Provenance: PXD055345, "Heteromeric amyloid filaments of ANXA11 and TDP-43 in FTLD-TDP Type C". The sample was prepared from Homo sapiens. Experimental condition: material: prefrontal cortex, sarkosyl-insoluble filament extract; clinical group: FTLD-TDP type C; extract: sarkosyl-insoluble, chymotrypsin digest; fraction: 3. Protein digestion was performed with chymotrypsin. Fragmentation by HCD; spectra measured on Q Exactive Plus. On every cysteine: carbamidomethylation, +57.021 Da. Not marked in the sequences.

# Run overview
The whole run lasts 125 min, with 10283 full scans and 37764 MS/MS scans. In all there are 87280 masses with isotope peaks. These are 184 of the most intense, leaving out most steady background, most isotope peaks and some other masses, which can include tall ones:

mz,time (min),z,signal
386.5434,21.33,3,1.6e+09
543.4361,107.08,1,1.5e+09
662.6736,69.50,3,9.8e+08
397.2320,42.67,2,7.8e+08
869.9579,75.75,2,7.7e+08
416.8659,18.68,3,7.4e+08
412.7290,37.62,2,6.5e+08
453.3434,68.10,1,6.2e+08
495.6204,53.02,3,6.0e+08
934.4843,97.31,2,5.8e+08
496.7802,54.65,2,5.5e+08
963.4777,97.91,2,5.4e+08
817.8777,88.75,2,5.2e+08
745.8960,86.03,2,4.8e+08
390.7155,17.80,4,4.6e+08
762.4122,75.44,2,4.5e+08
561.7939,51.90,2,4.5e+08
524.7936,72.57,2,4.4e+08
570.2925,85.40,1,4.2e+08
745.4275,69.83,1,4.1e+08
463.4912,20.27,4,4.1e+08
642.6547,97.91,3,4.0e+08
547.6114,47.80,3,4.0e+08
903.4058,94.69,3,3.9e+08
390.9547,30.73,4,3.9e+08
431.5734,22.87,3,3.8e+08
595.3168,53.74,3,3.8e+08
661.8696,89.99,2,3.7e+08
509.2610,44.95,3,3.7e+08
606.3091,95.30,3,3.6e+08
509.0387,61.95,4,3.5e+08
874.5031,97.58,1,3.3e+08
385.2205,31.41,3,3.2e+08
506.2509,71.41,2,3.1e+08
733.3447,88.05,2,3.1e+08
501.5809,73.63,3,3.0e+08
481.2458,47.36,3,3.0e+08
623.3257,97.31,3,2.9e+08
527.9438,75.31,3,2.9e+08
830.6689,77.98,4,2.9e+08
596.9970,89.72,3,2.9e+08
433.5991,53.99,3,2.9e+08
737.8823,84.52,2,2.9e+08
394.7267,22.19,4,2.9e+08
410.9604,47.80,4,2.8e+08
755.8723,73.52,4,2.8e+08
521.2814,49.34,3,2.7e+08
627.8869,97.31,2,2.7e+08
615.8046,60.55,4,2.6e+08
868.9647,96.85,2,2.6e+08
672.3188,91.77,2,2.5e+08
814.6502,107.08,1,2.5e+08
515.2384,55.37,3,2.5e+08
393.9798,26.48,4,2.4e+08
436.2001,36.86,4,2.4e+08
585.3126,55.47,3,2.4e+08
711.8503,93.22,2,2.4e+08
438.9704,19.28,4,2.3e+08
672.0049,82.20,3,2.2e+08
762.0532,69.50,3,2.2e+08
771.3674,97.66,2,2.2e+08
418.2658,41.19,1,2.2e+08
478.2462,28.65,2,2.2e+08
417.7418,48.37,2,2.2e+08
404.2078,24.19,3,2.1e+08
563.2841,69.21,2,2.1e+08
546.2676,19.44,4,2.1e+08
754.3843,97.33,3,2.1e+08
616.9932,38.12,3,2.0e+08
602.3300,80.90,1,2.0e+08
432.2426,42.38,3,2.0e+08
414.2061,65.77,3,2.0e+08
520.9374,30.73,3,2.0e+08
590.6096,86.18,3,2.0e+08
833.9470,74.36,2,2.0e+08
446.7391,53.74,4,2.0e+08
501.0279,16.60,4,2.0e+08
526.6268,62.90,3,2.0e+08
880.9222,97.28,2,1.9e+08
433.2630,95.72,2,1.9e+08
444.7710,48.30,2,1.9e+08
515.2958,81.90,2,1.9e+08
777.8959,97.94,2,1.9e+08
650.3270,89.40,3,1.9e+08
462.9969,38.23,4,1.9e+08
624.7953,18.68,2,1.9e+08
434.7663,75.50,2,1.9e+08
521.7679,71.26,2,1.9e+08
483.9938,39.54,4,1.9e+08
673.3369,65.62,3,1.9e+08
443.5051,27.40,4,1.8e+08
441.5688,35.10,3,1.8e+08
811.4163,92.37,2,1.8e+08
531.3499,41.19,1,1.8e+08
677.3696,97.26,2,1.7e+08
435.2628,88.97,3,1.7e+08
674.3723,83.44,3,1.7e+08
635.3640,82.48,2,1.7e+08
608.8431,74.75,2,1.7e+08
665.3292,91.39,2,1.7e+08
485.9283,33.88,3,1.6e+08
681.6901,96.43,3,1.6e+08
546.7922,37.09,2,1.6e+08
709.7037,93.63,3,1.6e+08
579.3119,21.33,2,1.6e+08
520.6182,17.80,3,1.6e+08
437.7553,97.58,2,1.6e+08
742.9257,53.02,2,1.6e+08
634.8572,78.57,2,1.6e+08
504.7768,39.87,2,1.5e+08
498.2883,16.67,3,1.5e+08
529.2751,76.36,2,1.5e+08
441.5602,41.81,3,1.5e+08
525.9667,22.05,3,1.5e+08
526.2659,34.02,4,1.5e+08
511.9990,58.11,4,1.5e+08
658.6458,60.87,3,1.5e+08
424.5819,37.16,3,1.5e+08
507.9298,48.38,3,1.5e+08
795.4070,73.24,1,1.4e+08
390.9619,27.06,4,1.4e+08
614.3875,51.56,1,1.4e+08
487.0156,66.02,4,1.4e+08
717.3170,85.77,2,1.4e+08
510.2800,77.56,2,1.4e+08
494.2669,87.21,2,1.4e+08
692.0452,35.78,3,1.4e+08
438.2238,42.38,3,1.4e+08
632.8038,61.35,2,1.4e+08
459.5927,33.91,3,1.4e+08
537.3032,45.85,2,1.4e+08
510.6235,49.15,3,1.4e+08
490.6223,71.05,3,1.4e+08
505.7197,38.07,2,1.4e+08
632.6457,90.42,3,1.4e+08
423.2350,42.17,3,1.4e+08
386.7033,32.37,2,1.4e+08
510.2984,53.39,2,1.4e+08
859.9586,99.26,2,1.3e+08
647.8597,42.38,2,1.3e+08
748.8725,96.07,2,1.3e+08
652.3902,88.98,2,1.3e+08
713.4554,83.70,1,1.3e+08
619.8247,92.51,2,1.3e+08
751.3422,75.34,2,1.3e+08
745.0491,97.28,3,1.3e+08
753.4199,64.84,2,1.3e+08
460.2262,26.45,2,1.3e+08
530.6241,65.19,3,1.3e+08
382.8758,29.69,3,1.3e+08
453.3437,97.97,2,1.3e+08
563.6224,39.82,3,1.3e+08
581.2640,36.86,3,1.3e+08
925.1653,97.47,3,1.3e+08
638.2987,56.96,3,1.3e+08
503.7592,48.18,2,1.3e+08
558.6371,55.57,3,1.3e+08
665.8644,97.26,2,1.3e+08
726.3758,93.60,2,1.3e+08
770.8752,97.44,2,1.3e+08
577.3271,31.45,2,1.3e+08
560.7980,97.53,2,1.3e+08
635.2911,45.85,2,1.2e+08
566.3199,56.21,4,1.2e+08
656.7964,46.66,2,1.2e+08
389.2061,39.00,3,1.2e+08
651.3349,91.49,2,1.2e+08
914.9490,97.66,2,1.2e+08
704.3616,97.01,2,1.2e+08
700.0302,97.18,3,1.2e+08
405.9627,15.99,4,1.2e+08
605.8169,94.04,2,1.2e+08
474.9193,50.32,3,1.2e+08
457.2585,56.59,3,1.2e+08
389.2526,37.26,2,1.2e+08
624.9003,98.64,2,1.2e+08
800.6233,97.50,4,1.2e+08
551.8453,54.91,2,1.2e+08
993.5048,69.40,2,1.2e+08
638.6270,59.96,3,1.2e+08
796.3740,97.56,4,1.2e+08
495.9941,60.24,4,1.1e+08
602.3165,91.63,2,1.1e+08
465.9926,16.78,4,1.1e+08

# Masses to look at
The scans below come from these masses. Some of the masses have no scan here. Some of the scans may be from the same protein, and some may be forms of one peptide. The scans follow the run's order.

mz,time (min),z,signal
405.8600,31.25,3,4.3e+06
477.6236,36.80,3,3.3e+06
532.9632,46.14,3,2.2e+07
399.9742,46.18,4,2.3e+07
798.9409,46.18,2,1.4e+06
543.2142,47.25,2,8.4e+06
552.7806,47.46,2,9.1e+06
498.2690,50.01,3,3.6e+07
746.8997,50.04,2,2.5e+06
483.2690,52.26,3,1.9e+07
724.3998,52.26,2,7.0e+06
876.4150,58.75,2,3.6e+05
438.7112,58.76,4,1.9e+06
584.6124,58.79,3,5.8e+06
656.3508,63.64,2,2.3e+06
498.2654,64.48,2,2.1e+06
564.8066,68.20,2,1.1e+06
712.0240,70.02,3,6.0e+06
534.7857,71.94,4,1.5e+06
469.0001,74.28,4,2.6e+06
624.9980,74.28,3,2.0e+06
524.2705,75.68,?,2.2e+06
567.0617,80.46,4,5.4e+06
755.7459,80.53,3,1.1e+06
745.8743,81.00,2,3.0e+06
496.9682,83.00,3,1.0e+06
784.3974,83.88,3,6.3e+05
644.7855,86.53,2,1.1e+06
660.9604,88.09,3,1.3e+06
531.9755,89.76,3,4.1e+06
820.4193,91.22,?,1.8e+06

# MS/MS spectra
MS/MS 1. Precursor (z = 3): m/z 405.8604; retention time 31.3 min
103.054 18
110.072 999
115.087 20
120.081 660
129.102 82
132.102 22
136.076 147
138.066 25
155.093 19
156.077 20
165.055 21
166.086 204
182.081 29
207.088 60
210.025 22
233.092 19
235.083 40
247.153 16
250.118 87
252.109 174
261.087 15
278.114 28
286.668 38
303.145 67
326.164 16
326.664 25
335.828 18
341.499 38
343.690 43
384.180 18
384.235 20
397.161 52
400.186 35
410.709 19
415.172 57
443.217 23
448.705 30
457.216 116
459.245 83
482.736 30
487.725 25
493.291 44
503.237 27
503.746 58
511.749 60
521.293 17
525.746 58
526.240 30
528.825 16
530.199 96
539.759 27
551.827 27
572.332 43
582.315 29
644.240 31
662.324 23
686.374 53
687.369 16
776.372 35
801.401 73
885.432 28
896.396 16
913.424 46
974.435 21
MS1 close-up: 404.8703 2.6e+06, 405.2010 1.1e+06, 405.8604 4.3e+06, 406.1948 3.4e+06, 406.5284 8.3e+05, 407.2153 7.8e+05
Top hit: HNYDNLRHF
Probability: 0.99
From: Glutaminase kidney isoform, mitochondrial (GLS, O94925)
Ions assigned: 110.072 [imm H] | 120.081 [imm F] | 136.076 [imm Y] | 166.086 [y1+] | 235.083 [b2-NH3+] | 250.118 [int. NY-CO] | 252.109 [b2+] | 278.114 [int. NY] | 286.668 [y4++] | 303.145 [y2+] | 343.690 [y5++] | 384.235 [int. NLR] | 397.161 [b3-H2O+] | 400.186 [prec-NH3+++] | 415.172 [b3+] | 448.705 [b7-NH3++] | 457.216 [b7++] | 459.245 [y3+] | 482.736 [y7++] | 521.293 [int. NLRH] | 525.746 [b8++] | 530.199 [b4+] | 539.759 [y8++] | 572.332 [y4+] | 644.240 [b5+] | 686.374 [y5+] | 801.401 [y6+] | 885.432 [a7+] | 896.396 [b7-NH3+] | 913.424 [b7+]

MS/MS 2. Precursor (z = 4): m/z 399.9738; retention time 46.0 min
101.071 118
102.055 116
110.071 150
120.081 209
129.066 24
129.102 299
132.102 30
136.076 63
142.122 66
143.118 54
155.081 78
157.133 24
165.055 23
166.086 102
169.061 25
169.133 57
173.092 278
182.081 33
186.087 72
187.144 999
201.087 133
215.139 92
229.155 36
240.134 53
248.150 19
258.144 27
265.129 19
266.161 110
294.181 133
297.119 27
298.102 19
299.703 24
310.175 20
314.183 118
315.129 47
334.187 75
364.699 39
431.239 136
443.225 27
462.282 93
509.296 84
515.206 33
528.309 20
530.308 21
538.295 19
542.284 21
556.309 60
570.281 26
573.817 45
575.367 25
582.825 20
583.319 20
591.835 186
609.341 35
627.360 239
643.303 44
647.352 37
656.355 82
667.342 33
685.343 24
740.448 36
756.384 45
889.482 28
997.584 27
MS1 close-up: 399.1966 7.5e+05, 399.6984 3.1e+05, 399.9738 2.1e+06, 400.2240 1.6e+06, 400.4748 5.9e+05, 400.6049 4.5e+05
Top hit: TIAEGQEKIPVHKF
Probability: 0.99
From: Glutaminase kidney isoform, mitochondrial (GLS, O94925)
Ions assigned: 101.071 [imm Q] | 102.055 [imm E] | 110.071 [imm H] | 120.081 [imm F] | 166.086 [y1+] | 173.092 [int. AE-CO] | 186.087 [int. GQ] | 187.144 [a2+] | 201.087 [int. AE] | 215.139 [b2+] | 240.134 [int. EK-H2O] | 258.144 [int. EK] | 266.161 [int. HK] | 294.181 [y2+] | 297.119 [int. EGQ-H2O] | 314.183 [y5++] | 315.129 [int. EGQ] | 334.187 [int. PVH] | 431.239 [y3+] | 443.225 [int. GQEK] | 462.282 [int. PVHK] | 530.308 [y4+] | 582.825 [y10-H2O++] | 583.319 [y10-NH3++] | 591.835 [y10++] | 627.360 [y5+] | 647.352 [y11-H2O++] | 656.355 [y11++] | 740.448 [y6+] | 997.584 [y8+]

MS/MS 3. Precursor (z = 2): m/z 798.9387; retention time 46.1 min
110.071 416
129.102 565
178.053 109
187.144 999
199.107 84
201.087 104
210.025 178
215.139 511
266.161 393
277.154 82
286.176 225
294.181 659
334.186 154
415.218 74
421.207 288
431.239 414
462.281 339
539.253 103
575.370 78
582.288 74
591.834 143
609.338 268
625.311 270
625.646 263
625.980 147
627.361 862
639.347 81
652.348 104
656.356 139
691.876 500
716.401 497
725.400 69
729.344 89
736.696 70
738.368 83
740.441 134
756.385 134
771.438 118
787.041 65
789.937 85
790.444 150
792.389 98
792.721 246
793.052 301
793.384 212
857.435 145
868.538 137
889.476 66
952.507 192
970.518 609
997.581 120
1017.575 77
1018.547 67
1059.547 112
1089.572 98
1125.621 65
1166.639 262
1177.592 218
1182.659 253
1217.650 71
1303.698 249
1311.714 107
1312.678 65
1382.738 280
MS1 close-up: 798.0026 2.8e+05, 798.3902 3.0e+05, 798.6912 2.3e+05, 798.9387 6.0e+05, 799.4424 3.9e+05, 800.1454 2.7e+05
Same neutral mass as scan 2, in a different charge state and at about the same time. Recurring here: that scan's b2+, y2+, y3+, y5+, y6+, y8+, y10++ and y11++.
Top hit: TIAEGQEKIPVHKF
Probability: 0.99
From: Glutaminase kidney isoform, mitochondrial (GLS, O94925)
Ions assigned: 110.071 [imm H] | 187.144 [a2+] | 201.087 [int. AE] | 215.139 [b2+] | 266.161 [int. HK] | 277.154 [y2-NH3+] | 286.176 [b3+] | 294.181 [y2+] | 334.186 [int. PVH] | 415.218 [b4+] | 431.239 [y3+] | 462.281 [int. PVHK] | 582.288 [b6-H2O+] | 591.834 [y10++] | 627.361 [y5+] | 652.348 [b12++] | 656.356 [y11++] | 691.876 [y12++] | 716.401 [b13++] | 729.344 [b7+] | 740.441 [y6+] | 789.937 [prec-H2O++] | 790.444 [prec-H2O++ iso1] | 857.435 [b8+] | 868.538 [y7+] | 952.507 [b9-H2O+] | 970.518 [b9+] | 997.581 [y8+] | 1166.639 [b11+] | 1182.659 [y10+] | 1303.698 [b12+] | 1311.714 [y11+] | 1382.738 [y12+]

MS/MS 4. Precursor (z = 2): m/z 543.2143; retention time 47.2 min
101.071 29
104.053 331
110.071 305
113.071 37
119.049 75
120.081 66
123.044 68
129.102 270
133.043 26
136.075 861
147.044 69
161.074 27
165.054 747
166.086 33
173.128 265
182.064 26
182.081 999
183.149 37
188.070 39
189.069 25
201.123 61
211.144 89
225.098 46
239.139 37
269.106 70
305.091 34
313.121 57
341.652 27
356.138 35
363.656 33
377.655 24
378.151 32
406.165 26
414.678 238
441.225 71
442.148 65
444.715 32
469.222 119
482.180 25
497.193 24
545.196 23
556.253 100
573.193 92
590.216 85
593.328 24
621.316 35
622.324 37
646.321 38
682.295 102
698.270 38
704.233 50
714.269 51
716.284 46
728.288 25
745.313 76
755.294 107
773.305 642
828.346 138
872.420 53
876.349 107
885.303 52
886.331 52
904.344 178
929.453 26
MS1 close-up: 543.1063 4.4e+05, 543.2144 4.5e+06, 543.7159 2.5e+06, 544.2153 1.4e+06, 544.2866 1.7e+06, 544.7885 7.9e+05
Top hit: SLMHSCGMY
Probability: 0.99
From: Glutaminase kidney isoform, mitochondrial (GLS, O94925) (or a close relative)
Ions assigned: 104.053 [imm M] | 110.071 [imm H] | 133.043 [imm C(cam)] | 136.075 [imm Y] | 161.074 [int. GM-CO] | 173.128 [a2+] | 182.081 [y1+] | 189.069 [int. GM] | 201.123 [b2+] | 225.098 [int. HS] | 269.106 [int. MH] | 305.091 [int. SCG] | 313.121 [y2+] | 356.138 [int. MHS] | 378.151 [b7-H2O++] | 441.225 [a4+] | 442.148 [int. HSCG] | 469.222 [b4+] | 556.253 [b5+] | 698.270 [b6-H2O+] | 716.284 [b6+] | 745.313 [a7+] | 755.294 [b7-H2O+] | 773.305 [b7+] | 876.349 [a8+] | 885.303 [y7+] | 886.331 [b8-H2O+] | 904.344 [b8+]

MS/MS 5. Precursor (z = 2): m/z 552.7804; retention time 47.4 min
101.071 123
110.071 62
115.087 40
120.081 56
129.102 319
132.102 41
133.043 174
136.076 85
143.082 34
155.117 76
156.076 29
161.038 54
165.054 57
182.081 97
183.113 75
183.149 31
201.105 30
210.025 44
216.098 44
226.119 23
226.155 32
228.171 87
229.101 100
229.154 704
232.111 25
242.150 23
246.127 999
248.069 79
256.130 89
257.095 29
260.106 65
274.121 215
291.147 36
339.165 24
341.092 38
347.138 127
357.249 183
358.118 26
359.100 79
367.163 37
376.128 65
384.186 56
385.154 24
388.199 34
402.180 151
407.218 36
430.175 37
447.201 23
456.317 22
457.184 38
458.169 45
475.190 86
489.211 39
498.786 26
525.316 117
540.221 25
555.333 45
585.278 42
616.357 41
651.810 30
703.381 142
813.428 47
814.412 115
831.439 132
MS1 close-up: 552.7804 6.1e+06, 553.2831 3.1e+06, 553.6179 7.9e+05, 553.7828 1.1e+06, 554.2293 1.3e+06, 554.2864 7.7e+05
Top hit: CLQSCVKPL
Probability: 0.99
From: Glutaminase kidney isoform, mitochondrial (GLS, O94925) (or a close relative)
Ions assigned: 101.071 [imm Q] | 132.102 [y1+] | 133.043 [a1+] | 216.098 [int. QS] | 226.155 [int. KP] | 228.171 [int. VK] | 229.154 [y2+] | 232.111 [int. CV-CO] | 242.150 [int. LQ] | 246.127 [a2+] | 248.069 [int. SC] | 260.106 [int. CV] | 274.121 [b2+] | 347.138 [int. SCV] | 357.249 [y3+] | 358.118 [int. QSC-H2O] | 376.128 [int. QSC] | 385.154 [b3-NH3+] | 388.199 [int. CVK] | 402.180 [b3+] | 407.218 [y7-H2O++] | 456.317 [y4+] | 489.211 [b4+] | 703.381 [y6+] | 813.428 [y7-H2O+] | 814.412 [y7-NH3+] | 831.439 [y7+]

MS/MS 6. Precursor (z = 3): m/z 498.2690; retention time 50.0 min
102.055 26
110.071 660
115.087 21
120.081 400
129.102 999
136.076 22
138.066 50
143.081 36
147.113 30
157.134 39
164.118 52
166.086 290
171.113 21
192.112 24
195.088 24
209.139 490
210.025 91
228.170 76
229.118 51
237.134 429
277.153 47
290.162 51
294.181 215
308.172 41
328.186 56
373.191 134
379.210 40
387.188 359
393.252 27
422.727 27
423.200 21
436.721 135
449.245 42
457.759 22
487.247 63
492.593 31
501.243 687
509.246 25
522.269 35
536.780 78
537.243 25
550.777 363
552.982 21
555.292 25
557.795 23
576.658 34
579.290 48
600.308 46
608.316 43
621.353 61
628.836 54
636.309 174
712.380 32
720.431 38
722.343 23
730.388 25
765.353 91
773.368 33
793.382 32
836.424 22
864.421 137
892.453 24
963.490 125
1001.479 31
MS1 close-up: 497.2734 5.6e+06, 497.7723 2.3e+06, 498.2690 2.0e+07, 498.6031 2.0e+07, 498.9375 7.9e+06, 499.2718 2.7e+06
Top hit: HVAAAEGHVEVVKF
Probability: 0.99
From: Glutaminase kidney isoform, mitochondrial (GLS, O94925)
Ions assigned: 102.055 [imm E] | 110.071 [imm H] | 115.087 [int. AA-CO] | 120.081 [imm F] | 143.081 [int. AA] | 166.086 [y1+] | 171.113 [int. VA] | 195.088 [int. GH] | 209.139 [a2+] | 228.170 [int. VK] | 229.118 [int. VE] | 237.134 [b2+] | 277.153 [y2-NH3+] | 290.162 [b3-H2O+] | 294.181 [y2+] | 308.172 [b3+] | 328.186 [int. VEV] | 379.210 [b4+] | 387.188 [b8++] | 393.252 [y3+] | 423.200 [int. EGHV] | 436.721 [b9++] | 449.245 [y8-NH3++] | 457.759 [y8++] | 492.593 [prec-NH3+++] | 501.243 [b10++] | 550.777 [b11++] | 557.795 [y10++] | 579.290 [b6+] | 600.308 [b12++] | 608.316 [a7+] | 628.836 [y12++] | 636.309 [b7+] | 720.431 [y6+] | 773.368 [b8+] | 1001.479 [b10+]

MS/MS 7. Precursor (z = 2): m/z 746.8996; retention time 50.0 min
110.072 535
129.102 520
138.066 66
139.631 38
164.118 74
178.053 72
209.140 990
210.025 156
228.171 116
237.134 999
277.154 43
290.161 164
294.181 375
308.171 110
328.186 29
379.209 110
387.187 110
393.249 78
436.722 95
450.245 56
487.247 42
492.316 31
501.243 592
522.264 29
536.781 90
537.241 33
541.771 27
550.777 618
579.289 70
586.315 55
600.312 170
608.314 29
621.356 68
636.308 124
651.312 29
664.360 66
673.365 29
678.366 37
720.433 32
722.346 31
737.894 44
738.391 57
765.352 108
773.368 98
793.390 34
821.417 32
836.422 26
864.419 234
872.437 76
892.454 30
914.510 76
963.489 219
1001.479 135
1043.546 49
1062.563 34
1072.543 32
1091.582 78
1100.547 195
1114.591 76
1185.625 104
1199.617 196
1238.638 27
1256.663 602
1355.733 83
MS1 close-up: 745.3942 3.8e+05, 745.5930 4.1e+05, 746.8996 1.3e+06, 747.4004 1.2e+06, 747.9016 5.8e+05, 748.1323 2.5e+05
Same neutral mass as scan 6, at another charge and at about the same time. Recurring here: that scan's b9++, b10+, b10++, b11++, b12++, y2+, y3+ and y6+.
Top hit: HVAAAEGHVEVVKF
Probability: 0.99
From: Glutaminase kidney isoform, mitochondrial (GLS, O94925)
Ions assigned: 110.072 [imm H] | 209.140 [a2+] | 228.171 [int. VK] | 237.134 [b2+] | 277.154 [y2-NH3+] | 290.161 [b3-H2O+] | 294.181 [y2+] | 308.171 [b3+] | 328.186 [int. VEV] | 379.209 [b4+] | 387.187 [b8++] | 393.249 [y3+] | 436.722 [b9++] | 450.245 [b5+] | 492.316 [y4+] | 501.243 [b10++] | 541.771 [b11-H2O++] | 550.777 [b11++] | 579.289 [b6+] | 600.312 [b12++] | 608.314 [a7+] | 621.356 [y5+] | 636.308 [b7+] | 664.360 [b13++] | 678.366 [y13++] | 720.433 [y6+] | 737.894 [prec-H2O++] | 738.391 [prec-NH3++] | 773.368 [b8+] | 872.437 [b9+] | 914.510 [y8+] | 1001.479 [b10+] | 1043.546 [y9+] | 1100.547 [b11+] | 1114.591 [y10+] | 1185.625 [y11+] | 1199.617 [b12+] | 1256.663 [y12+] | 1355.733 [y13+]

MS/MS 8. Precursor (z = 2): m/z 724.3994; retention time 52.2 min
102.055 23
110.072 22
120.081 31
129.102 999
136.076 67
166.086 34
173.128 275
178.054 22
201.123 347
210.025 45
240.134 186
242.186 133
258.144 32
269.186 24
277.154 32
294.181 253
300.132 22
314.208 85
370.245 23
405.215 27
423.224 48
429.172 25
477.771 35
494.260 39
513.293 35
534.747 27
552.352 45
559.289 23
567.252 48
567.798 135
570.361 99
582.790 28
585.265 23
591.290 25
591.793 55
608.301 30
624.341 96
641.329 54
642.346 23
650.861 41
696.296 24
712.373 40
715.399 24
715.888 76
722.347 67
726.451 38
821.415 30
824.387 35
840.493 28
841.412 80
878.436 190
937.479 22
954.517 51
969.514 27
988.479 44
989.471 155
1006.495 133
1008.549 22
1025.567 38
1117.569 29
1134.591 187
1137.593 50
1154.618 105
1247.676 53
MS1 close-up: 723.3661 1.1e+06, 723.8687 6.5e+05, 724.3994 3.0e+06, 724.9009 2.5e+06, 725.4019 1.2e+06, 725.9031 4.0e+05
Top hit: SLIKQGVNNAEKF
Probability: 0.99
From: Glutaminase kidney isoform, mitochondrial (GLS, O94925)
Ions assigned: 102.055 [imm E] | 120.081 [imm F] | 166.086 [y1+] | 173.128 [a2+] | 201.123 [b2+] | 240.134 [int. EK-H2O] | 242.186 [int. IK] | 258.144 [int. EK] | 277.154 [y2-NH3+] | 294.181 [y2+] | 300.132 [int. NNA] | 314.208 [b3+] | 370.245 [int. IKQ] | 405.215 [y3-H2O+] | 423.224 [y3+] | 429.172 [int. NNAE] | 477.771 [b9++] | 494.260 [y4+] | 513.293 [b10++] | 552.352 [b5-H2O+] | 559.289 [y10-NH3++] | 567.798 [y10++] | 570.361 [b5+] | 608.301 [y5+] | 624.341 [y11++] | 715.399 [prec-H2O++] | 715.888 [prec-NH3++] | 722.347 [y6+] | 726.451 [b7+] | 821.415 [y7+] | 840.493 [b8+] | 878.436 [y8+] | 988.479 [y9-H2O+] | 989.471 [y9-NH3+] | 1006.495 [y9+] | 1008.549 [b10-NH3+] | 1025.567 [b10+] | 1117.569 [y10-NH3+] | 1134.591 [y10+] | 1137.593 [b11-NH3+] | 1154.618 [b11+] | 1247.676 [y11+]

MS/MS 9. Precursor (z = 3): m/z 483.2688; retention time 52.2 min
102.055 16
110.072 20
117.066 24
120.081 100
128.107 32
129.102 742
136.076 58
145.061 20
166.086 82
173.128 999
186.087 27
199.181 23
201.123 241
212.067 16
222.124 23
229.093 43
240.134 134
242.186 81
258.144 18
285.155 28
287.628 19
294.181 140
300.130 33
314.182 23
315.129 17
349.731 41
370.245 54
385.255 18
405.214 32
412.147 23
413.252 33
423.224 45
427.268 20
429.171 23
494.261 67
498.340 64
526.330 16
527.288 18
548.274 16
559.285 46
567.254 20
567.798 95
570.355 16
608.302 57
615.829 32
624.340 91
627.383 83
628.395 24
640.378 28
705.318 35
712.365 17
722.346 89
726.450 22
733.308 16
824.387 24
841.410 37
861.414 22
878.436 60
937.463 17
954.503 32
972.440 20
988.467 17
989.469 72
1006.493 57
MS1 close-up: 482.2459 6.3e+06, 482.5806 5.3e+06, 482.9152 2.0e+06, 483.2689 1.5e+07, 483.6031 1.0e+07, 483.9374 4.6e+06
Same neutral mass as scan 8, at another charge and at about the same time. Recurring here: scan 8's y3+, y4+, y5+, y6+, y8+, y9+, y10++ and y11++.
Top hit: SLIKQGVNNAEKF
Probability: 0.99
From: Glutaminase kidney isoform, mitochondrial (GLS, O94925)
Ions assigned: 102.055 [imm E] | 120.081 [imm F] | 166.086 [y1+] | 173.128 [a2+] | 186.087 [int. QG] | 201.123 [b2+] | 229.093 [int. NN] | 240.134 [int. EK-H2O] | 242.186 [int. IK] | 258.144 [int. EK] | 285.155 [int. QGV] | 294.181 [y2+] | 300.130 [int. NNA] | 314.182 [int. KQG] | 315.129 [int. NAE] | 370.245 [int. IKQ] | 405.214 [y3-H2O+] | 413.252 [int. KQGV] | 423.224 [y3+] | 427.268 [int. IKQG] | 429.171 [int. NNAE] | 494.261 [y4+] | 559.285 [y10-NH3++] | 567.798 [y10++] | 570.355 [b5+] | 608.302 [y5+] | 615.829 [y11-NH3++] | 624.340 [y11++] | 627.383 [b6+] | 705.318 [y6-NH3+] | 722.346 [y6+] | 726.450 [b7+] | 861.414 [y8-NH3+] | 878.436 [y8+] | 989.469 [y9-NH3+] | 1006.493 [y9+]

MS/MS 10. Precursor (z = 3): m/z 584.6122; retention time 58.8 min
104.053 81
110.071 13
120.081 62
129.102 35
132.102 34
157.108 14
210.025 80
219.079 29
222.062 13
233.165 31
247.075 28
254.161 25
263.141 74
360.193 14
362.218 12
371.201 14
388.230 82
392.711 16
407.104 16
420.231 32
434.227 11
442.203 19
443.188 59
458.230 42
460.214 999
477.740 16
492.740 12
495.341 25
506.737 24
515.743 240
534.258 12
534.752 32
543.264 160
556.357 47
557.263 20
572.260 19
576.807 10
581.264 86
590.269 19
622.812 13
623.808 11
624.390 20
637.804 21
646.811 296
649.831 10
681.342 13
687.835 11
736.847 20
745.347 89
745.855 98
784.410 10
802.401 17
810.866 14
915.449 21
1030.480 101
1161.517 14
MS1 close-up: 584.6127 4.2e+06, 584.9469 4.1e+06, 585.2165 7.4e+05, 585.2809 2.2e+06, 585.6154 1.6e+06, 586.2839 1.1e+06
Top hit: RTSDPRLKECMDML
Probability: 0.90
From: Glutaminase kidney isoform, mitochondrial (GLS, O94925)
Ions assigned: 104.053 [imm M] | 132.102 [y1+] | 219.079 [int. MD-CO] | 247.075 [int. MD] | 254.161 [int. PR] | 263.141 [y2+] | 407.104 [int. CMD] | 442.203 [b4-H2O+] | 443.188 [b4-NH3+] | 460.214 [b4+] | 495.341 [int. PRLK] | 557.263 [b5+] | 637.804 [y10-H2O++] | 646.811 [y10++] | 687.835 [b11++] | 745.347 [b12++] | 745.855 [b12++ iso1] | 784.410 [int. PRLKEC] | 810.866 [b13++]

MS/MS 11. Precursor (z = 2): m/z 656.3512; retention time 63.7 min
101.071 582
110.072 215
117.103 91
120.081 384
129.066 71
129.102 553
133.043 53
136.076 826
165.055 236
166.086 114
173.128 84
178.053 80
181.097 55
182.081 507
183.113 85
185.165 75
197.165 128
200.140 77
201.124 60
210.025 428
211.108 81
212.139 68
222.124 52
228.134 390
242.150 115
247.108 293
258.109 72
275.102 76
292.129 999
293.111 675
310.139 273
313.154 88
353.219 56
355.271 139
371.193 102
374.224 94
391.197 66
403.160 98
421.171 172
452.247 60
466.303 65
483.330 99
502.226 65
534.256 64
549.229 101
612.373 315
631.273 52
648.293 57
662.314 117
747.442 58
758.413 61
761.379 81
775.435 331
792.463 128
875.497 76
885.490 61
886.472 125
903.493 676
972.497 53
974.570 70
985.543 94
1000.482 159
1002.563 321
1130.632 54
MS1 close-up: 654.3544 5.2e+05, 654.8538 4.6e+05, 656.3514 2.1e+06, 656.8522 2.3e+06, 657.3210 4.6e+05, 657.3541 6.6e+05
Top hit: KILQEYQVQY
Probability: 0.99
From: Glutaminase kidney isoform, mitochondrial (GLS, O94925)
Ions assigned: 101.071 [imm Q] | 136.076 [imm Y] | 182.081 [y1+] | 292.129 [y2-H2O+] | 293.111 [y2-NH3+] | 310.139 [y2+] | 355.271 [b3+] | 371.193 [int. LQE] | 391.197 [y3-H2O+] | 403.160 [int. QEY-H2O] | 421.171 [int. QEY] | 452.247 [b7++] | 466.303 [b4-NH3+] | 483.330 [b4+] | 534.256 [int. LQEY] | 549.229 [int. QEYQ] | 612.373 [b5+] | 747.442 [a6+] | 758.413 [b6-NH3+] | 775.435 [b6+] | 875.497 [a7+] | 885.490 [b7-H2O+] | 886.472 [b7-NH3+] | 903.493 [b7+] | 974.570 [a8+] | 985.543 [b8-NH3+] | 1002.563 [b8+] | 1130.632 [b9+]

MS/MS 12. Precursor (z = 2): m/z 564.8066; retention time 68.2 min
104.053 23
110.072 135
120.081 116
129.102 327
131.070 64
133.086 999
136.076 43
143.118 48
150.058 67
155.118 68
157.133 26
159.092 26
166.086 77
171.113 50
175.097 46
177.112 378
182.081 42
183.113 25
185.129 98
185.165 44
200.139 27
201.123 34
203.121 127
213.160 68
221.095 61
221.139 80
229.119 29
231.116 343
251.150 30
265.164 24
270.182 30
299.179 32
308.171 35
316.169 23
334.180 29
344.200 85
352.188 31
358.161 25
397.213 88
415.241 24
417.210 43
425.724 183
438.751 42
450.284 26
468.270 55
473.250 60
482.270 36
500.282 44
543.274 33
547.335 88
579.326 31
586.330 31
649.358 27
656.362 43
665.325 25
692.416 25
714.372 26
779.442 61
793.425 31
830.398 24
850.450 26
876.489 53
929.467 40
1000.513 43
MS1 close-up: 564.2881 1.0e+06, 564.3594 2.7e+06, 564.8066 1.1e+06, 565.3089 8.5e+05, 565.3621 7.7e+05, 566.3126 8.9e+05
Top hit: KAVEDIHGLF
Probability: 0.99
From: Eukaryotic translation initiation factor 3 subunit A (EIF3A, Q14152)
Ions assigned: 110.072 [imm H] | 120.081 [imm F] | 166.086 [y1+] | 183.113 [b2-NH3+] | 200.139 [b2+] | 308.171 [int. IHG] | 358.161 [int. EDI] | 397.213 [b7++] | 417.210 [b8-NH3++] | 425.724 [b8++] | 473.250 [y4+] | 482.270 [b9++] | 543.274 [b5+] | 586.330 [y5+] | 656.362 [b6+] | 793.425 [b7+] | 830.398 [y7+] | 850.450 [b8+] | 929.467 [y8+] | 1000.513 [y9+]
Another precursor seems to contribute: KDLELDTPSIEKRF, 3+, precursor 564.31. Ions: 450.284 [y3+] | 579.326 [y4+] | 779.442 [y6+] | 876.489 [y7+]

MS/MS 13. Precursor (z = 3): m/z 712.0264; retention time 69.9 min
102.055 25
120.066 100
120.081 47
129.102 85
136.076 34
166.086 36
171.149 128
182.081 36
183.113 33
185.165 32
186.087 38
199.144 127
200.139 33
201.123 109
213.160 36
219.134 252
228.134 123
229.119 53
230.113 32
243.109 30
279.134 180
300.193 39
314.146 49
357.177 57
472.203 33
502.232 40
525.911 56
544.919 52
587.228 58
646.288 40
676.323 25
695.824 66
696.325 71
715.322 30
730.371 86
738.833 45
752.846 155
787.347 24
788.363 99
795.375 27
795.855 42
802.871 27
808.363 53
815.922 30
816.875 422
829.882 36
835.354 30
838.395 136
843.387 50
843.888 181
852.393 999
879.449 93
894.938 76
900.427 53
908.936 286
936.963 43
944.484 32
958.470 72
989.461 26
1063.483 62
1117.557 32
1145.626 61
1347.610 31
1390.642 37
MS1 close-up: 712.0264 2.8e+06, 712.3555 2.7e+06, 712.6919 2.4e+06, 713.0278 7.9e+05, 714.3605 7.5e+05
Top hit: LNEDDKPHNPMVNAGAIVVT
Probability: 0.99
From: Glutaminase kidney isoform, mitochondrial (GLS, O94925)
Ions assigned: 102.055 [y1-H2O+] | 120.066 [y1+] | 171.149 [int. VV-CO] | 185.165 [int. IV-CO] | 186.087 [int. NA] | 199.144 [int. VV] | 200.139 [a2+] | 201.123 [y2-H2O+] | 213.160 [int. IV] | 219.134 [y2+] | 228.134 [b2+] | 243.109 [int. NAG] | 300.193 [y3-H2O+] | 314.146 [int. NAGA] | 357.177 [b3+] | 472.203 [b4+] | 587.228 [b5+] | 646.288 [b11++] | 676.323 [int. PHNPMV] | 695.824 [b12++] | 696.325 [b12++ iso1] | 715.322 [b6+] | 752.846 [b13++] | 788.363 [b14++] | 808.363 [b15-NH3++] | 816.875 [b15++] | 843.387 [b16-H2O++] | 843.888 [b16-NH3++] | 852.393 [b16++] | 900.427 [b17-NH3++] | 908.936 [b17++] | 958.470 [b18++] | 1063.483 [b9+] | 1390.642 [b12+]

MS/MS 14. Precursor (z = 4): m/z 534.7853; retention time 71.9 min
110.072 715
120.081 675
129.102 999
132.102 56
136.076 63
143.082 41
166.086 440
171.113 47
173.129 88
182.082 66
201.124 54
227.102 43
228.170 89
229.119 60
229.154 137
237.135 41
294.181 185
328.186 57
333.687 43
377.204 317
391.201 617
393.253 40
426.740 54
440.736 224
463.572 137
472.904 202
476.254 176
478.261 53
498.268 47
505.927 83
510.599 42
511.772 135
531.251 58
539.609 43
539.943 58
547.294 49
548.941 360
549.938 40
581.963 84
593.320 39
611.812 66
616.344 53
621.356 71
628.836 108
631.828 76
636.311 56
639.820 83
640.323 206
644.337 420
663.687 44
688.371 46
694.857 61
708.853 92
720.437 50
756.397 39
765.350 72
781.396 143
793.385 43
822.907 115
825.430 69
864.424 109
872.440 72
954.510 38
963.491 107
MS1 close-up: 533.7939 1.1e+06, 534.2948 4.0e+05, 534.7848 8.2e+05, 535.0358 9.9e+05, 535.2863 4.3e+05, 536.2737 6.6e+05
Compared with scan 6, this peptide measures about 643.33 Da heavier. Recurring here: that scan's y1+, y2+, y3+ and y12++. Shifted by that mass, divided by the ion's charge: scan 6's b8++ to 708.853 (b14++ here), b10++ to 822.907 (b16++ here), b11++ to 872.440 (b17++ here).
Top hit: DSRTALHVAAAEGHVEVVKF
Probability: 0.99
From: Glutaminase kidney isoform, mitochondrial (GLS, O94925)
Ions assigned: 110.072 [imm H] | 120.081 [imm F] | 143.082 [int. AA] | 166.086 [y1+] | 171.113 [int. VA] | 201.124 [int. VE-CO] | 228.170 [int. VK] | 229.119 [int. VE] | 237.135 [int. HV] | 294.181 [y2+] | 328.186 [int. VEV] | 391.201 [b7++] | 393.253 [y3+] | 440.736 [b8++] | 472.904 [b14+++] | 476.254 [b9++] | 498.268 [y14+++] | 505.927 [b15+++] | 511.772 [b10++] | 531.251 [b5+] | 547.294 [b11++] | 548.941 [b16+++] | 581.963 [b17+++] | 593.320 [y11++] | 611.812 [b12++] | 616.344 [a6+] | 621.356 [y5+] | 628.836 [y12++] | 640.323 [b13++] | 644.337 [b6+] | 708.853 [b14++] | 781.396 [b7+] | 822.907 [b16++] | 872.440 [b17++]

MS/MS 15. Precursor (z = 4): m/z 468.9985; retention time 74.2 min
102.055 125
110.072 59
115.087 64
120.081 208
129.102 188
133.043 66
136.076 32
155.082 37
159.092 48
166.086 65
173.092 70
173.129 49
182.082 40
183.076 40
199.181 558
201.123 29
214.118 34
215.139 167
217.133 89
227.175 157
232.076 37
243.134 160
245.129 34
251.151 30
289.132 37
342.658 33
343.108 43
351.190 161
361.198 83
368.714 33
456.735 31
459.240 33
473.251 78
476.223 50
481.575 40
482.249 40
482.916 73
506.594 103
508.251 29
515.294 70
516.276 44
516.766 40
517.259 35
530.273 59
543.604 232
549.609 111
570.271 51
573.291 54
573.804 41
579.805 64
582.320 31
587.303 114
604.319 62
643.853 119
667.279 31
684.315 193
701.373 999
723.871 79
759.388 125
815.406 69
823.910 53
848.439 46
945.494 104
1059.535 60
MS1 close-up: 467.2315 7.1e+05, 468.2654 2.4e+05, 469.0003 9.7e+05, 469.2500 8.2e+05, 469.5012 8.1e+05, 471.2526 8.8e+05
Top hit: LLEACKVNPFPKDRW
Probability: 0.99
From: Glutaminase kidney isoform, mitochondrial (GLS, O94925)
Ions assigned: 102.055 [imm E] | 120.081 [imm F] | 133.043 [imm C(cam)] | 159.092 [imm W] | 199.181 [a2+] | 214.118 [int. VN] | 215.139 [int. LE-CO] | 217.133 [int. PF-CO] | 227.175 [b2+] | 232.076 [int. AC] | 243.134 [int. LE] | 245.129 [int. PF] | 289.132 [int. CK] | 351.190 [y5++] | 361.198 [y2+] | 459.240 [int. ACKV] | 473.251 [y7++] | 476.223 [y3+] | 482.916 [y11+++] | 506.594 [y12+++] | 530.273 [y8++] | 549.609 [y13+++] | 579.805 [y9++] | 587.303 [y14+++] | 604.319 [y4+] | 643.853 [y10++] | 701.373 [y5+] | 723.871 [y11++] | 759.388 [y12++] | 823.910 [y13++] | 848.439 [y6+] | 945.494 [y7+] | 1059.535 [y8+]

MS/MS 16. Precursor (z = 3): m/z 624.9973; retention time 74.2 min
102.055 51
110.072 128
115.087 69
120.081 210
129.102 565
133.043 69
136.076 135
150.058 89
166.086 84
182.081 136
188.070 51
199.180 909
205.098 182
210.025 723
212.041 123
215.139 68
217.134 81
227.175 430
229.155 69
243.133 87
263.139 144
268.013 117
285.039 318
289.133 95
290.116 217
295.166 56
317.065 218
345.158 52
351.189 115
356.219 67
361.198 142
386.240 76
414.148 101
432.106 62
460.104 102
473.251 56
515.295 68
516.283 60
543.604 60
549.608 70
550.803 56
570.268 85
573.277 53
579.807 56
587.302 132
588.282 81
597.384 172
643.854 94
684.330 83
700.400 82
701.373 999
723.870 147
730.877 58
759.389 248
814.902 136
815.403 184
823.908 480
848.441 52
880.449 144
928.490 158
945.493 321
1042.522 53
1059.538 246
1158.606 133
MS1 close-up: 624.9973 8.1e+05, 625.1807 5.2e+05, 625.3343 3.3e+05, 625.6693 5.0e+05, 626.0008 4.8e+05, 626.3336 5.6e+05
The same neutral mass as scan 15, in a different charge state and at about the same time. Recurring here: scan 15's y8+, y9++, y10++, y11++, y12++, y13++, y13+++ and y14+++.
Top hit: LLEACKVNPFPKDRW
Probability: 0.99
From: Glutaminase kidney isoform, mitochondrial (GLS, O94925)
Ions assigned: 102.055 [imm E] | 120.081 [imm F] | 133.043 [imm C(cam)] | 199.180 [a2+] | 205.098 [y1+] | 215.139 [int. LE-CO] | 227.175 [b2+] | 243.133 [int. LE] | 289.133 [int. CK] | 351.189 [y5++] | 356.219 [b3+] | 361.198 [y2+] | 473.251 [y7++] | 549.608 [y13+++] | 579.807 [y9++] | 587.302 [y14+++] | 643.854 [y10++] | 701.373 [y5+] | 723.870 [y11++] | 759.389 [y12++] | 814.902 [y13-H2O++] | 815.403 [y13-NH3++] | 823.908 [y13++] | 848.441 [y6+] | 880.449 [y14++] | 928.490 [b8+] | 945.493 [y7+] | 1059.538 [y8+] | 1158.606 [y9+]

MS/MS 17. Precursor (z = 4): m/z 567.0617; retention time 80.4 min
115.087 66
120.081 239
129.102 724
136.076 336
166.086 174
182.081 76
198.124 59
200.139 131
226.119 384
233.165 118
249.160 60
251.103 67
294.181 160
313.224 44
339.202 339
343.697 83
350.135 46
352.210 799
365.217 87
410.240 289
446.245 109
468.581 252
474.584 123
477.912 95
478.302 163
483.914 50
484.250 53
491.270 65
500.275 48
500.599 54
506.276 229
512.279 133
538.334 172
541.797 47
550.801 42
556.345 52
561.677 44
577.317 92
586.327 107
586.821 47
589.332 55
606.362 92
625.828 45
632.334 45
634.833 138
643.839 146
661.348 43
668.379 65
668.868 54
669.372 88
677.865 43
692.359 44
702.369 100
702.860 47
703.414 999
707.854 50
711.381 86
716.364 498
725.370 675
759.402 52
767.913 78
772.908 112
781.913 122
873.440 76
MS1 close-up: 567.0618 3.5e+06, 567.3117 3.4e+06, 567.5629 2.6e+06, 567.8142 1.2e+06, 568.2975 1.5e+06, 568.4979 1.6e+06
Top hit: ESAKKQSGGKVADYIPQLAKF
Probability: 0.99
From: Glutaminase kidney isoform, mitochondrial (GLS, O94925)
Ions assigned: 120.081 [imm F] | 136.076 [imm Y] | 166.086 [y1+] | 198.124 [int. PQ-CO] | 200.139 [int. AK] | 226.119 [int. PQ] | 294.181 [y2+] | 313.224 [int. LAK] | 339.202 [int. IPQ] | 343.697 [y6-NH3++] | 350.135 [int. ADY] | 352.210 [y6++] | 365.217 [y3+] | 410.240 [int. PQLA] | 478.302 [y4+] | 483.914 [b14+++] | 484.250 [b14+++ iso1] | 538.334 [int. PQLAK] | 541.797 [b11-H2O++] | 550.801 [b11++] | 577.317 [b12-H2O++] | 586.327 [b12++] | 589.332 [y5-NH3+] | 606.362 [y5+] | 634.833 [b13-H2O++] | 643.839 [b13++] | 703.414 [y6+] | 716.364 [b14-H2O++] | 725.370 [b14++] | 759.402 [b7+] | 772.908 [b15-H2O++] | 781.913 [b15++] | 873.440 [b9+]

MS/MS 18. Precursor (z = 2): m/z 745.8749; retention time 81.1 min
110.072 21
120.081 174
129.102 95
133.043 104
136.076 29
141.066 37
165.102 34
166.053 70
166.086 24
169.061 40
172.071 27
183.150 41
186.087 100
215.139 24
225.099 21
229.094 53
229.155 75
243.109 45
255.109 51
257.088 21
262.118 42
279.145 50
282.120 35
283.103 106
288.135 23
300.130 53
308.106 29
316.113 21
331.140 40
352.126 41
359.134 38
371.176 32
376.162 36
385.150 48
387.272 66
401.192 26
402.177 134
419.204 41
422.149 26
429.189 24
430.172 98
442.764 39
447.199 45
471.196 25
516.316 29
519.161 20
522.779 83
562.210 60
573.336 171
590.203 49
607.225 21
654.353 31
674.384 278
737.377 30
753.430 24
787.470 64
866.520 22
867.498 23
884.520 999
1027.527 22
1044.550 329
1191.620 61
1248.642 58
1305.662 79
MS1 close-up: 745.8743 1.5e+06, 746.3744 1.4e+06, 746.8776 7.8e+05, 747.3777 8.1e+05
Top hit: ANGGFCPITGERVL
Probability: 0.99
From: Glutaminase kidney isoform, mitochondrial (GLS, O94925)
Ions assigned: 120.081 [imm F] | 133.043 [imm C(cam)] | 169.061 [b2-NH3+] | 172.071 [int. NG] | 186.087 [b2+] | 215.139 [int. IT] | 225.099 [b3-H2O+] | 229.094 [int. NGG] | 243.109 [b3+] | 262.118 [int. GGF] | 282.120 [b4-H2O+] | 283.103 [b4-NH3+] | 300.130 [b4+] | 308.106 [int. FC] | 371.176 [int. CPI] | 376.162 [int. NGGF] | 387.272 [y3+] | 419.204 [a5+] | 422.149 [int. GGFC] | 429.189 [b5-H2O+] | 430.172 [b5-NH3+] | 442.764 [y8++] | 447.199 [b5+] | 516.316 [y4+] | 522.779 [y9++] | 573.336 [y5+] | 590.203 [b6-NH3+] | 607.225 [b6+] | 654.353 [int. PITGER] | 674.384 [y6+] | 787.470 [y7+] | 867.498 [y8-NH3+] | 884.520 [y8+] | 1027.527 [y9-NH3+] | 1044.550 [y9+] | 1191.620 [y10+] | 1248.642 [y11+] | 1305.662 [y12+]

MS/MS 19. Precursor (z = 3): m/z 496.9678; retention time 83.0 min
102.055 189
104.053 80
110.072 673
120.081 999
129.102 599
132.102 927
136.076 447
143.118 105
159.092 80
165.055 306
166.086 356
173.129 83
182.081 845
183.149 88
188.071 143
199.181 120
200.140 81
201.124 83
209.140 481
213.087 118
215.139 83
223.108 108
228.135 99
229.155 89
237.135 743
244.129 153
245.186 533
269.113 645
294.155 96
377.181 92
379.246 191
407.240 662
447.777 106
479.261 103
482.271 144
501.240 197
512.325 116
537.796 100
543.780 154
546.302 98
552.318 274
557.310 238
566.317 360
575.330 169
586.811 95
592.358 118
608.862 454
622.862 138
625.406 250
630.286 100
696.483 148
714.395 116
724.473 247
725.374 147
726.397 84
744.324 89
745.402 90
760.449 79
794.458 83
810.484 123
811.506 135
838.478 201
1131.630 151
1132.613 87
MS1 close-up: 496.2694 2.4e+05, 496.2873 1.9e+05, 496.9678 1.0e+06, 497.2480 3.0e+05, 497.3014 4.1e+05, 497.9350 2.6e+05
Top hit: HVGLPAKSGVAGGILL
Probability: 0.99
From: Glutaminase kidney isoform, mitochondrial (GLS, O94925)
Ions assigned: 110.072 [imm H] | 132.102 [y1+] | 209.140 [a2+] | 228.135 [int. GVA] | 237.135 [b2+] | 244.129 [int. SGV] | 245.186 [y2+] | 294.155 [b3+] | 379.246 [a4+] | 407.240 [b4+] | 566.317 [b13++] | 575.330 [b6+] | 622.862 [b14++] | 1131.630 [b13+]

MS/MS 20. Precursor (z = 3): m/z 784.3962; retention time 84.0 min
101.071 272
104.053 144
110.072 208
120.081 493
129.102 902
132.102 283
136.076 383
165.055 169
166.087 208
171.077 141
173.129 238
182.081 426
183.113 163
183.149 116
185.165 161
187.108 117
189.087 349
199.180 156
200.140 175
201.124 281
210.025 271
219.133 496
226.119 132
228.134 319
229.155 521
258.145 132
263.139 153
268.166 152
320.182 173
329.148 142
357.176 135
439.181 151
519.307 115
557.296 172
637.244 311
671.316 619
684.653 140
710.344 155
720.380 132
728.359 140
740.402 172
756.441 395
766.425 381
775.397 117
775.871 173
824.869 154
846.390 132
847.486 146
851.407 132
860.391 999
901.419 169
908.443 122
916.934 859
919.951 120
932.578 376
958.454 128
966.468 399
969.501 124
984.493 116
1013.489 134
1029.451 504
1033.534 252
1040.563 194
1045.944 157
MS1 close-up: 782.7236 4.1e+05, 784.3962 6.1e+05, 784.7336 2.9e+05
Top hit: LNEDDKPHNPM[Oxidation]VNAGAIVVTSL picked at isotope +1
Probability: 0.90
From: Glutaminase kidney isoform, mitochondrial (GLS, O94925)
Ions assigned: 104.053 [imm M] | 110.072 [imm H] | 132.102 [y1+] | 200.140 [a2+] | 201.124 [y2-H2O+] | 219.133 [y2+] | 228.134 [b2+] | 320.182 [y3+] | 357.176 [b3+] | 824.869 [b15++] | 860.391 [b16++] | 916.934 [b17++] | 966.468 [b18++]

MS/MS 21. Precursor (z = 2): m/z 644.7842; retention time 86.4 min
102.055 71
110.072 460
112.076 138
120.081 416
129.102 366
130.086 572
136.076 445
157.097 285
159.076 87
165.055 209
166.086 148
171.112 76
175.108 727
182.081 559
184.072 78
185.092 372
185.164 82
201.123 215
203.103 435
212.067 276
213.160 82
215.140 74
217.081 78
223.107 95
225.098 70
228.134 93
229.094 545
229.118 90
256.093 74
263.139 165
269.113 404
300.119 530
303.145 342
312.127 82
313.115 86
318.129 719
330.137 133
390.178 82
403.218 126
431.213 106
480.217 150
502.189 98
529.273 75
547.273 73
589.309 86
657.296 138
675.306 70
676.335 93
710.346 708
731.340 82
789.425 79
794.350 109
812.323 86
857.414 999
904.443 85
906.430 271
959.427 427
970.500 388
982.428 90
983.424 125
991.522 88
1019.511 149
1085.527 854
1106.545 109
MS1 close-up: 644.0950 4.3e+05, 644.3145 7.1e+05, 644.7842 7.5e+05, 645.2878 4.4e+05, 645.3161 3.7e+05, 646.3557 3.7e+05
Top hit: NNTPMDEALHF
Probability: 0.99
From: Glutaminase kidney isoform, mitochondrial (GLS, O94925)
Ions assigned: 102.055 [imm E] | 110.072 [imm H] | 120.081 [imm F] | 166.086 [y1+] | 212.067 [b2-NH3+] | 229.094 [b2+] | 303.145 [y2+] | 312.127 [b3-H2O+] | 313.115 [b3-NH3+] | 330.137 [b3+] | 480.217 [y8++] | 731.340 [y6+] | 959.427 [y8+]
Another precursor seems to contribute: TTDLFGRDLSY, 2+, precursor 644.31. Ions: 182.081 [y1+] | 203.103 [b2+] | 269.113 [y2+] | 318.129 [b3+] | 431.213 [b4+] | 710.346 [y6+] | 857.414 [y7+] | 906.430 [b8+] | 970.500 [y8+] | 1019.511 [b9+] | 1085.527 [y9+] | 1106.545 [b10+]

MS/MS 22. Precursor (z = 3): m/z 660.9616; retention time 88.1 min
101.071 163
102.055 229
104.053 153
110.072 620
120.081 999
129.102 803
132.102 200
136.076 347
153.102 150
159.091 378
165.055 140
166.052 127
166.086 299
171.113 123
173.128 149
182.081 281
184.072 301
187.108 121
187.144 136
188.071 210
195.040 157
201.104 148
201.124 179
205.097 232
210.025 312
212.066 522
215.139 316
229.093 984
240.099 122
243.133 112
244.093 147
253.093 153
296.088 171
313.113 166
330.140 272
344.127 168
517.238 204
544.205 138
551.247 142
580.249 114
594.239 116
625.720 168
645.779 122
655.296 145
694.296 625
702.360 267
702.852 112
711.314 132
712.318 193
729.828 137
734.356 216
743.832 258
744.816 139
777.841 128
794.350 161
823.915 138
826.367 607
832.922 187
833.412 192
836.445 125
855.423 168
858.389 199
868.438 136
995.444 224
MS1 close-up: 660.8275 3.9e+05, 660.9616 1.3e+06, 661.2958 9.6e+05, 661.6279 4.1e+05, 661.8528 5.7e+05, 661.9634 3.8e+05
Against scan 21, this peptide measures about 692.31 Da heavier. The peaks in common include scan 21's b2+, b3+ and y1+. Moved by the same mass, divided by the ion's charge: scan 21's y2+ to 995.444 (y8+ here), y8++ to 826.367 (y14++ here).
Top hit: NNTPMDEALHFGHHDVF
Probability: 0.99
From: Glutaminase kidney isoform, mitochondrial (GLS, O94925)
Ions assigned: 102.055 [imm E] | 104.053 [imm M] | 110.072 [imm H] | 120.081 [imm F] | 166.086 [y1+] | 212.066 [b2-NH3+] | 229.093 [b2+] | 313.113 [b3-NH3+] | 330.140 [b3+] | 344.127 [int. PMD] | 517.238 [y4+] | 544.205 [int. PMDEA] | 551.247 [y14+++] | 711.314 [y6+] | 712.318 [y12++] | 777.841 [y13++] | 826.367 [y14++] | 858.389 [y7+] | 995.444 [y8+]

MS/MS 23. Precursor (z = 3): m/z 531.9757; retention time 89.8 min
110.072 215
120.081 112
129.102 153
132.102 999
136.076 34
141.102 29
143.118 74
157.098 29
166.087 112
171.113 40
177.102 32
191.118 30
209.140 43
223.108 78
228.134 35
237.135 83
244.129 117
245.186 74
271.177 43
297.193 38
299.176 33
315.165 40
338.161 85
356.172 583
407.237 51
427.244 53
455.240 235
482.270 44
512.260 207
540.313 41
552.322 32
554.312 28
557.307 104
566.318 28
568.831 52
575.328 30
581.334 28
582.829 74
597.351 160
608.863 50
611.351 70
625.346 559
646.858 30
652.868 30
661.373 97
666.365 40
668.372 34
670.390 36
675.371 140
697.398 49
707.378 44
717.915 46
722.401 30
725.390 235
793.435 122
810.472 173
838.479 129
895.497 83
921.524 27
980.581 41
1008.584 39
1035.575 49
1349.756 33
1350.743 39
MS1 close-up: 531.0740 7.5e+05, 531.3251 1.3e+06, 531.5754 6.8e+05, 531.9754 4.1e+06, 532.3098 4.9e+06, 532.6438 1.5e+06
Top hit: AFHVGLPAKSGVAGGIL
Probability: 0.99
From: Glutaminase kidney isoform, mitochondrial (GLS, O94925)
Ions assigned: 110.072 [imm H] | 120.081 [imm F] | 129.102 [int. VG-CO] | 132.102 [y1+] | 143.118 [int. GL-CO] | 157.098 [int. VG] | 171.113 [int. GL] | 191.118 [a2+] | 209.140 [int. HV-CO] | 228.134 [int. GVA] | 237.135 [int. HV] | 244.129 [int. SGV] | 245.186 [y2+] | 297.193 [int. PAK] | 315.165 [int. SGVA] | 338.161 [b3-H2O+] | 356.172 [b3+] | 407.237 [int. HVGL] | 427.244 [a4+] | 455.240 [b4+] | 512.260 [b5+] | 540.313 [int. PAKSGV] | 582.829 [b12++] | 597.351 [a6+] | 625.346 [b6+] | 646.858 [b14++] | 666.365 [b15-H2O++] | 675.371 [b15++] | 722.401 [b7+] | 793.435 [b8+] | 921.524 [b9+]

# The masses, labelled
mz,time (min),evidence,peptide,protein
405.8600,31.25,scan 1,HNYDNLRHF,GLS
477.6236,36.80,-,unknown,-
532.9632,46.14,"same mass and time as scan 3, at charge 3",TIAEGQEKIPVHKF,GLS
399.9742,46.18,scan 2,TIAEGQEKIPVHKF,GLS
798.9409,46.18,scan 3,TIAEGQEKIPVHKF,GLS
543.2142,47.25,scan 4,SLMHSCGMY,GLS (or a close relative)
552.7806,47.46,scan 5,CLQSCVKPL,GLS (or a close relative)
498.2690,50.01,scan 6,HVAAAEGHVEVVKF,GLS
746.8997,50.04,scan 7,HVAAAEGHVEVVKF,GLS
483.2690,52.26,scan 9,SLIKQGVNNAEKF,GLS
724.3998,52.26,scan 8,SLIKQGVNNAEKF,GLS
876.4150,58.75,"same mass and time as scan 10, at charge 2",RTSDPRLKECMDML,GLS
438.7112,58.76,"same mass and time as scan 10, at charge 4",RTSDPRLKECMDML,GLS
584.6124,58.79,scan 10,RTSDPRLKECMDML,GLS
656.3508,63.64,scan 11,KILQEYQVQY,GLS
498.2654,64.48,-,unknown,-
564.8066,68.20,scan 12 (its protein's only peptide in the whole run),KAVEDIHGLF,EIF3A (rests on one peptide)
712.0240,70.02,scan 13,LNEDDKPHNPMVNAGAIVVT,GLS
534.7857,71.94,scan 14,DSRTALHVAAAEGHVEVVKF,GLS
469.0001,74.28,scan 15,LLEACKVNPFPKDRW,GLS
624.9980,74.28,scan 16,LLEACKVNPFPKDRW,GLS
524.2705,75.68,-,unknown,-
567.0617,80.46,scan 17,ESAKKQSGGKVADYIPQLAKF,GLS
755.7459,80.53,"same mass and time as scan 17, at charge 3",ESAKKQSGGKVADYIPQLAKF,GLS
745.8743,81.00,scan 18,ANGGFCPITGERVL,GLS
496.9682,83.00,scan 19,HVGLPAKSGVAGGILL,GLS
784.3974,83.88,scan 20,LNEDDKPHNPM[Oxidation]VNAGAIVVTSL picked at isotope +1,GLS
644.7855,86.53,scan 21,NNTPMDEALHF,GLS
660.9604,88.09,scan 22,NNTPMDEALHFGHHDVF,GLS
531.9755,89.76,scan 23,AFHVGLPAKSGVAGGIL,GLS
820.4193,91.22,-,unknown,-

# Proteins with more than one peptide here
- Scans 1, 2, 3, 4, 5, 6, 7, 8, 9, 10, 11, 13, 14, 15, 16, 17, 18, 19, 20, 21, 22 and 23: 18 peptides of Glutaminase kidney isoform, mitochondrial (GLS, O94925). These scans cover residues 146-159, 169-182, 236-256, 283-291, 323-355, 435-448, 458-466, 473-490, 528-536 and 585-646 of its 669 residues. 2 of the peptides could also come from a close relative.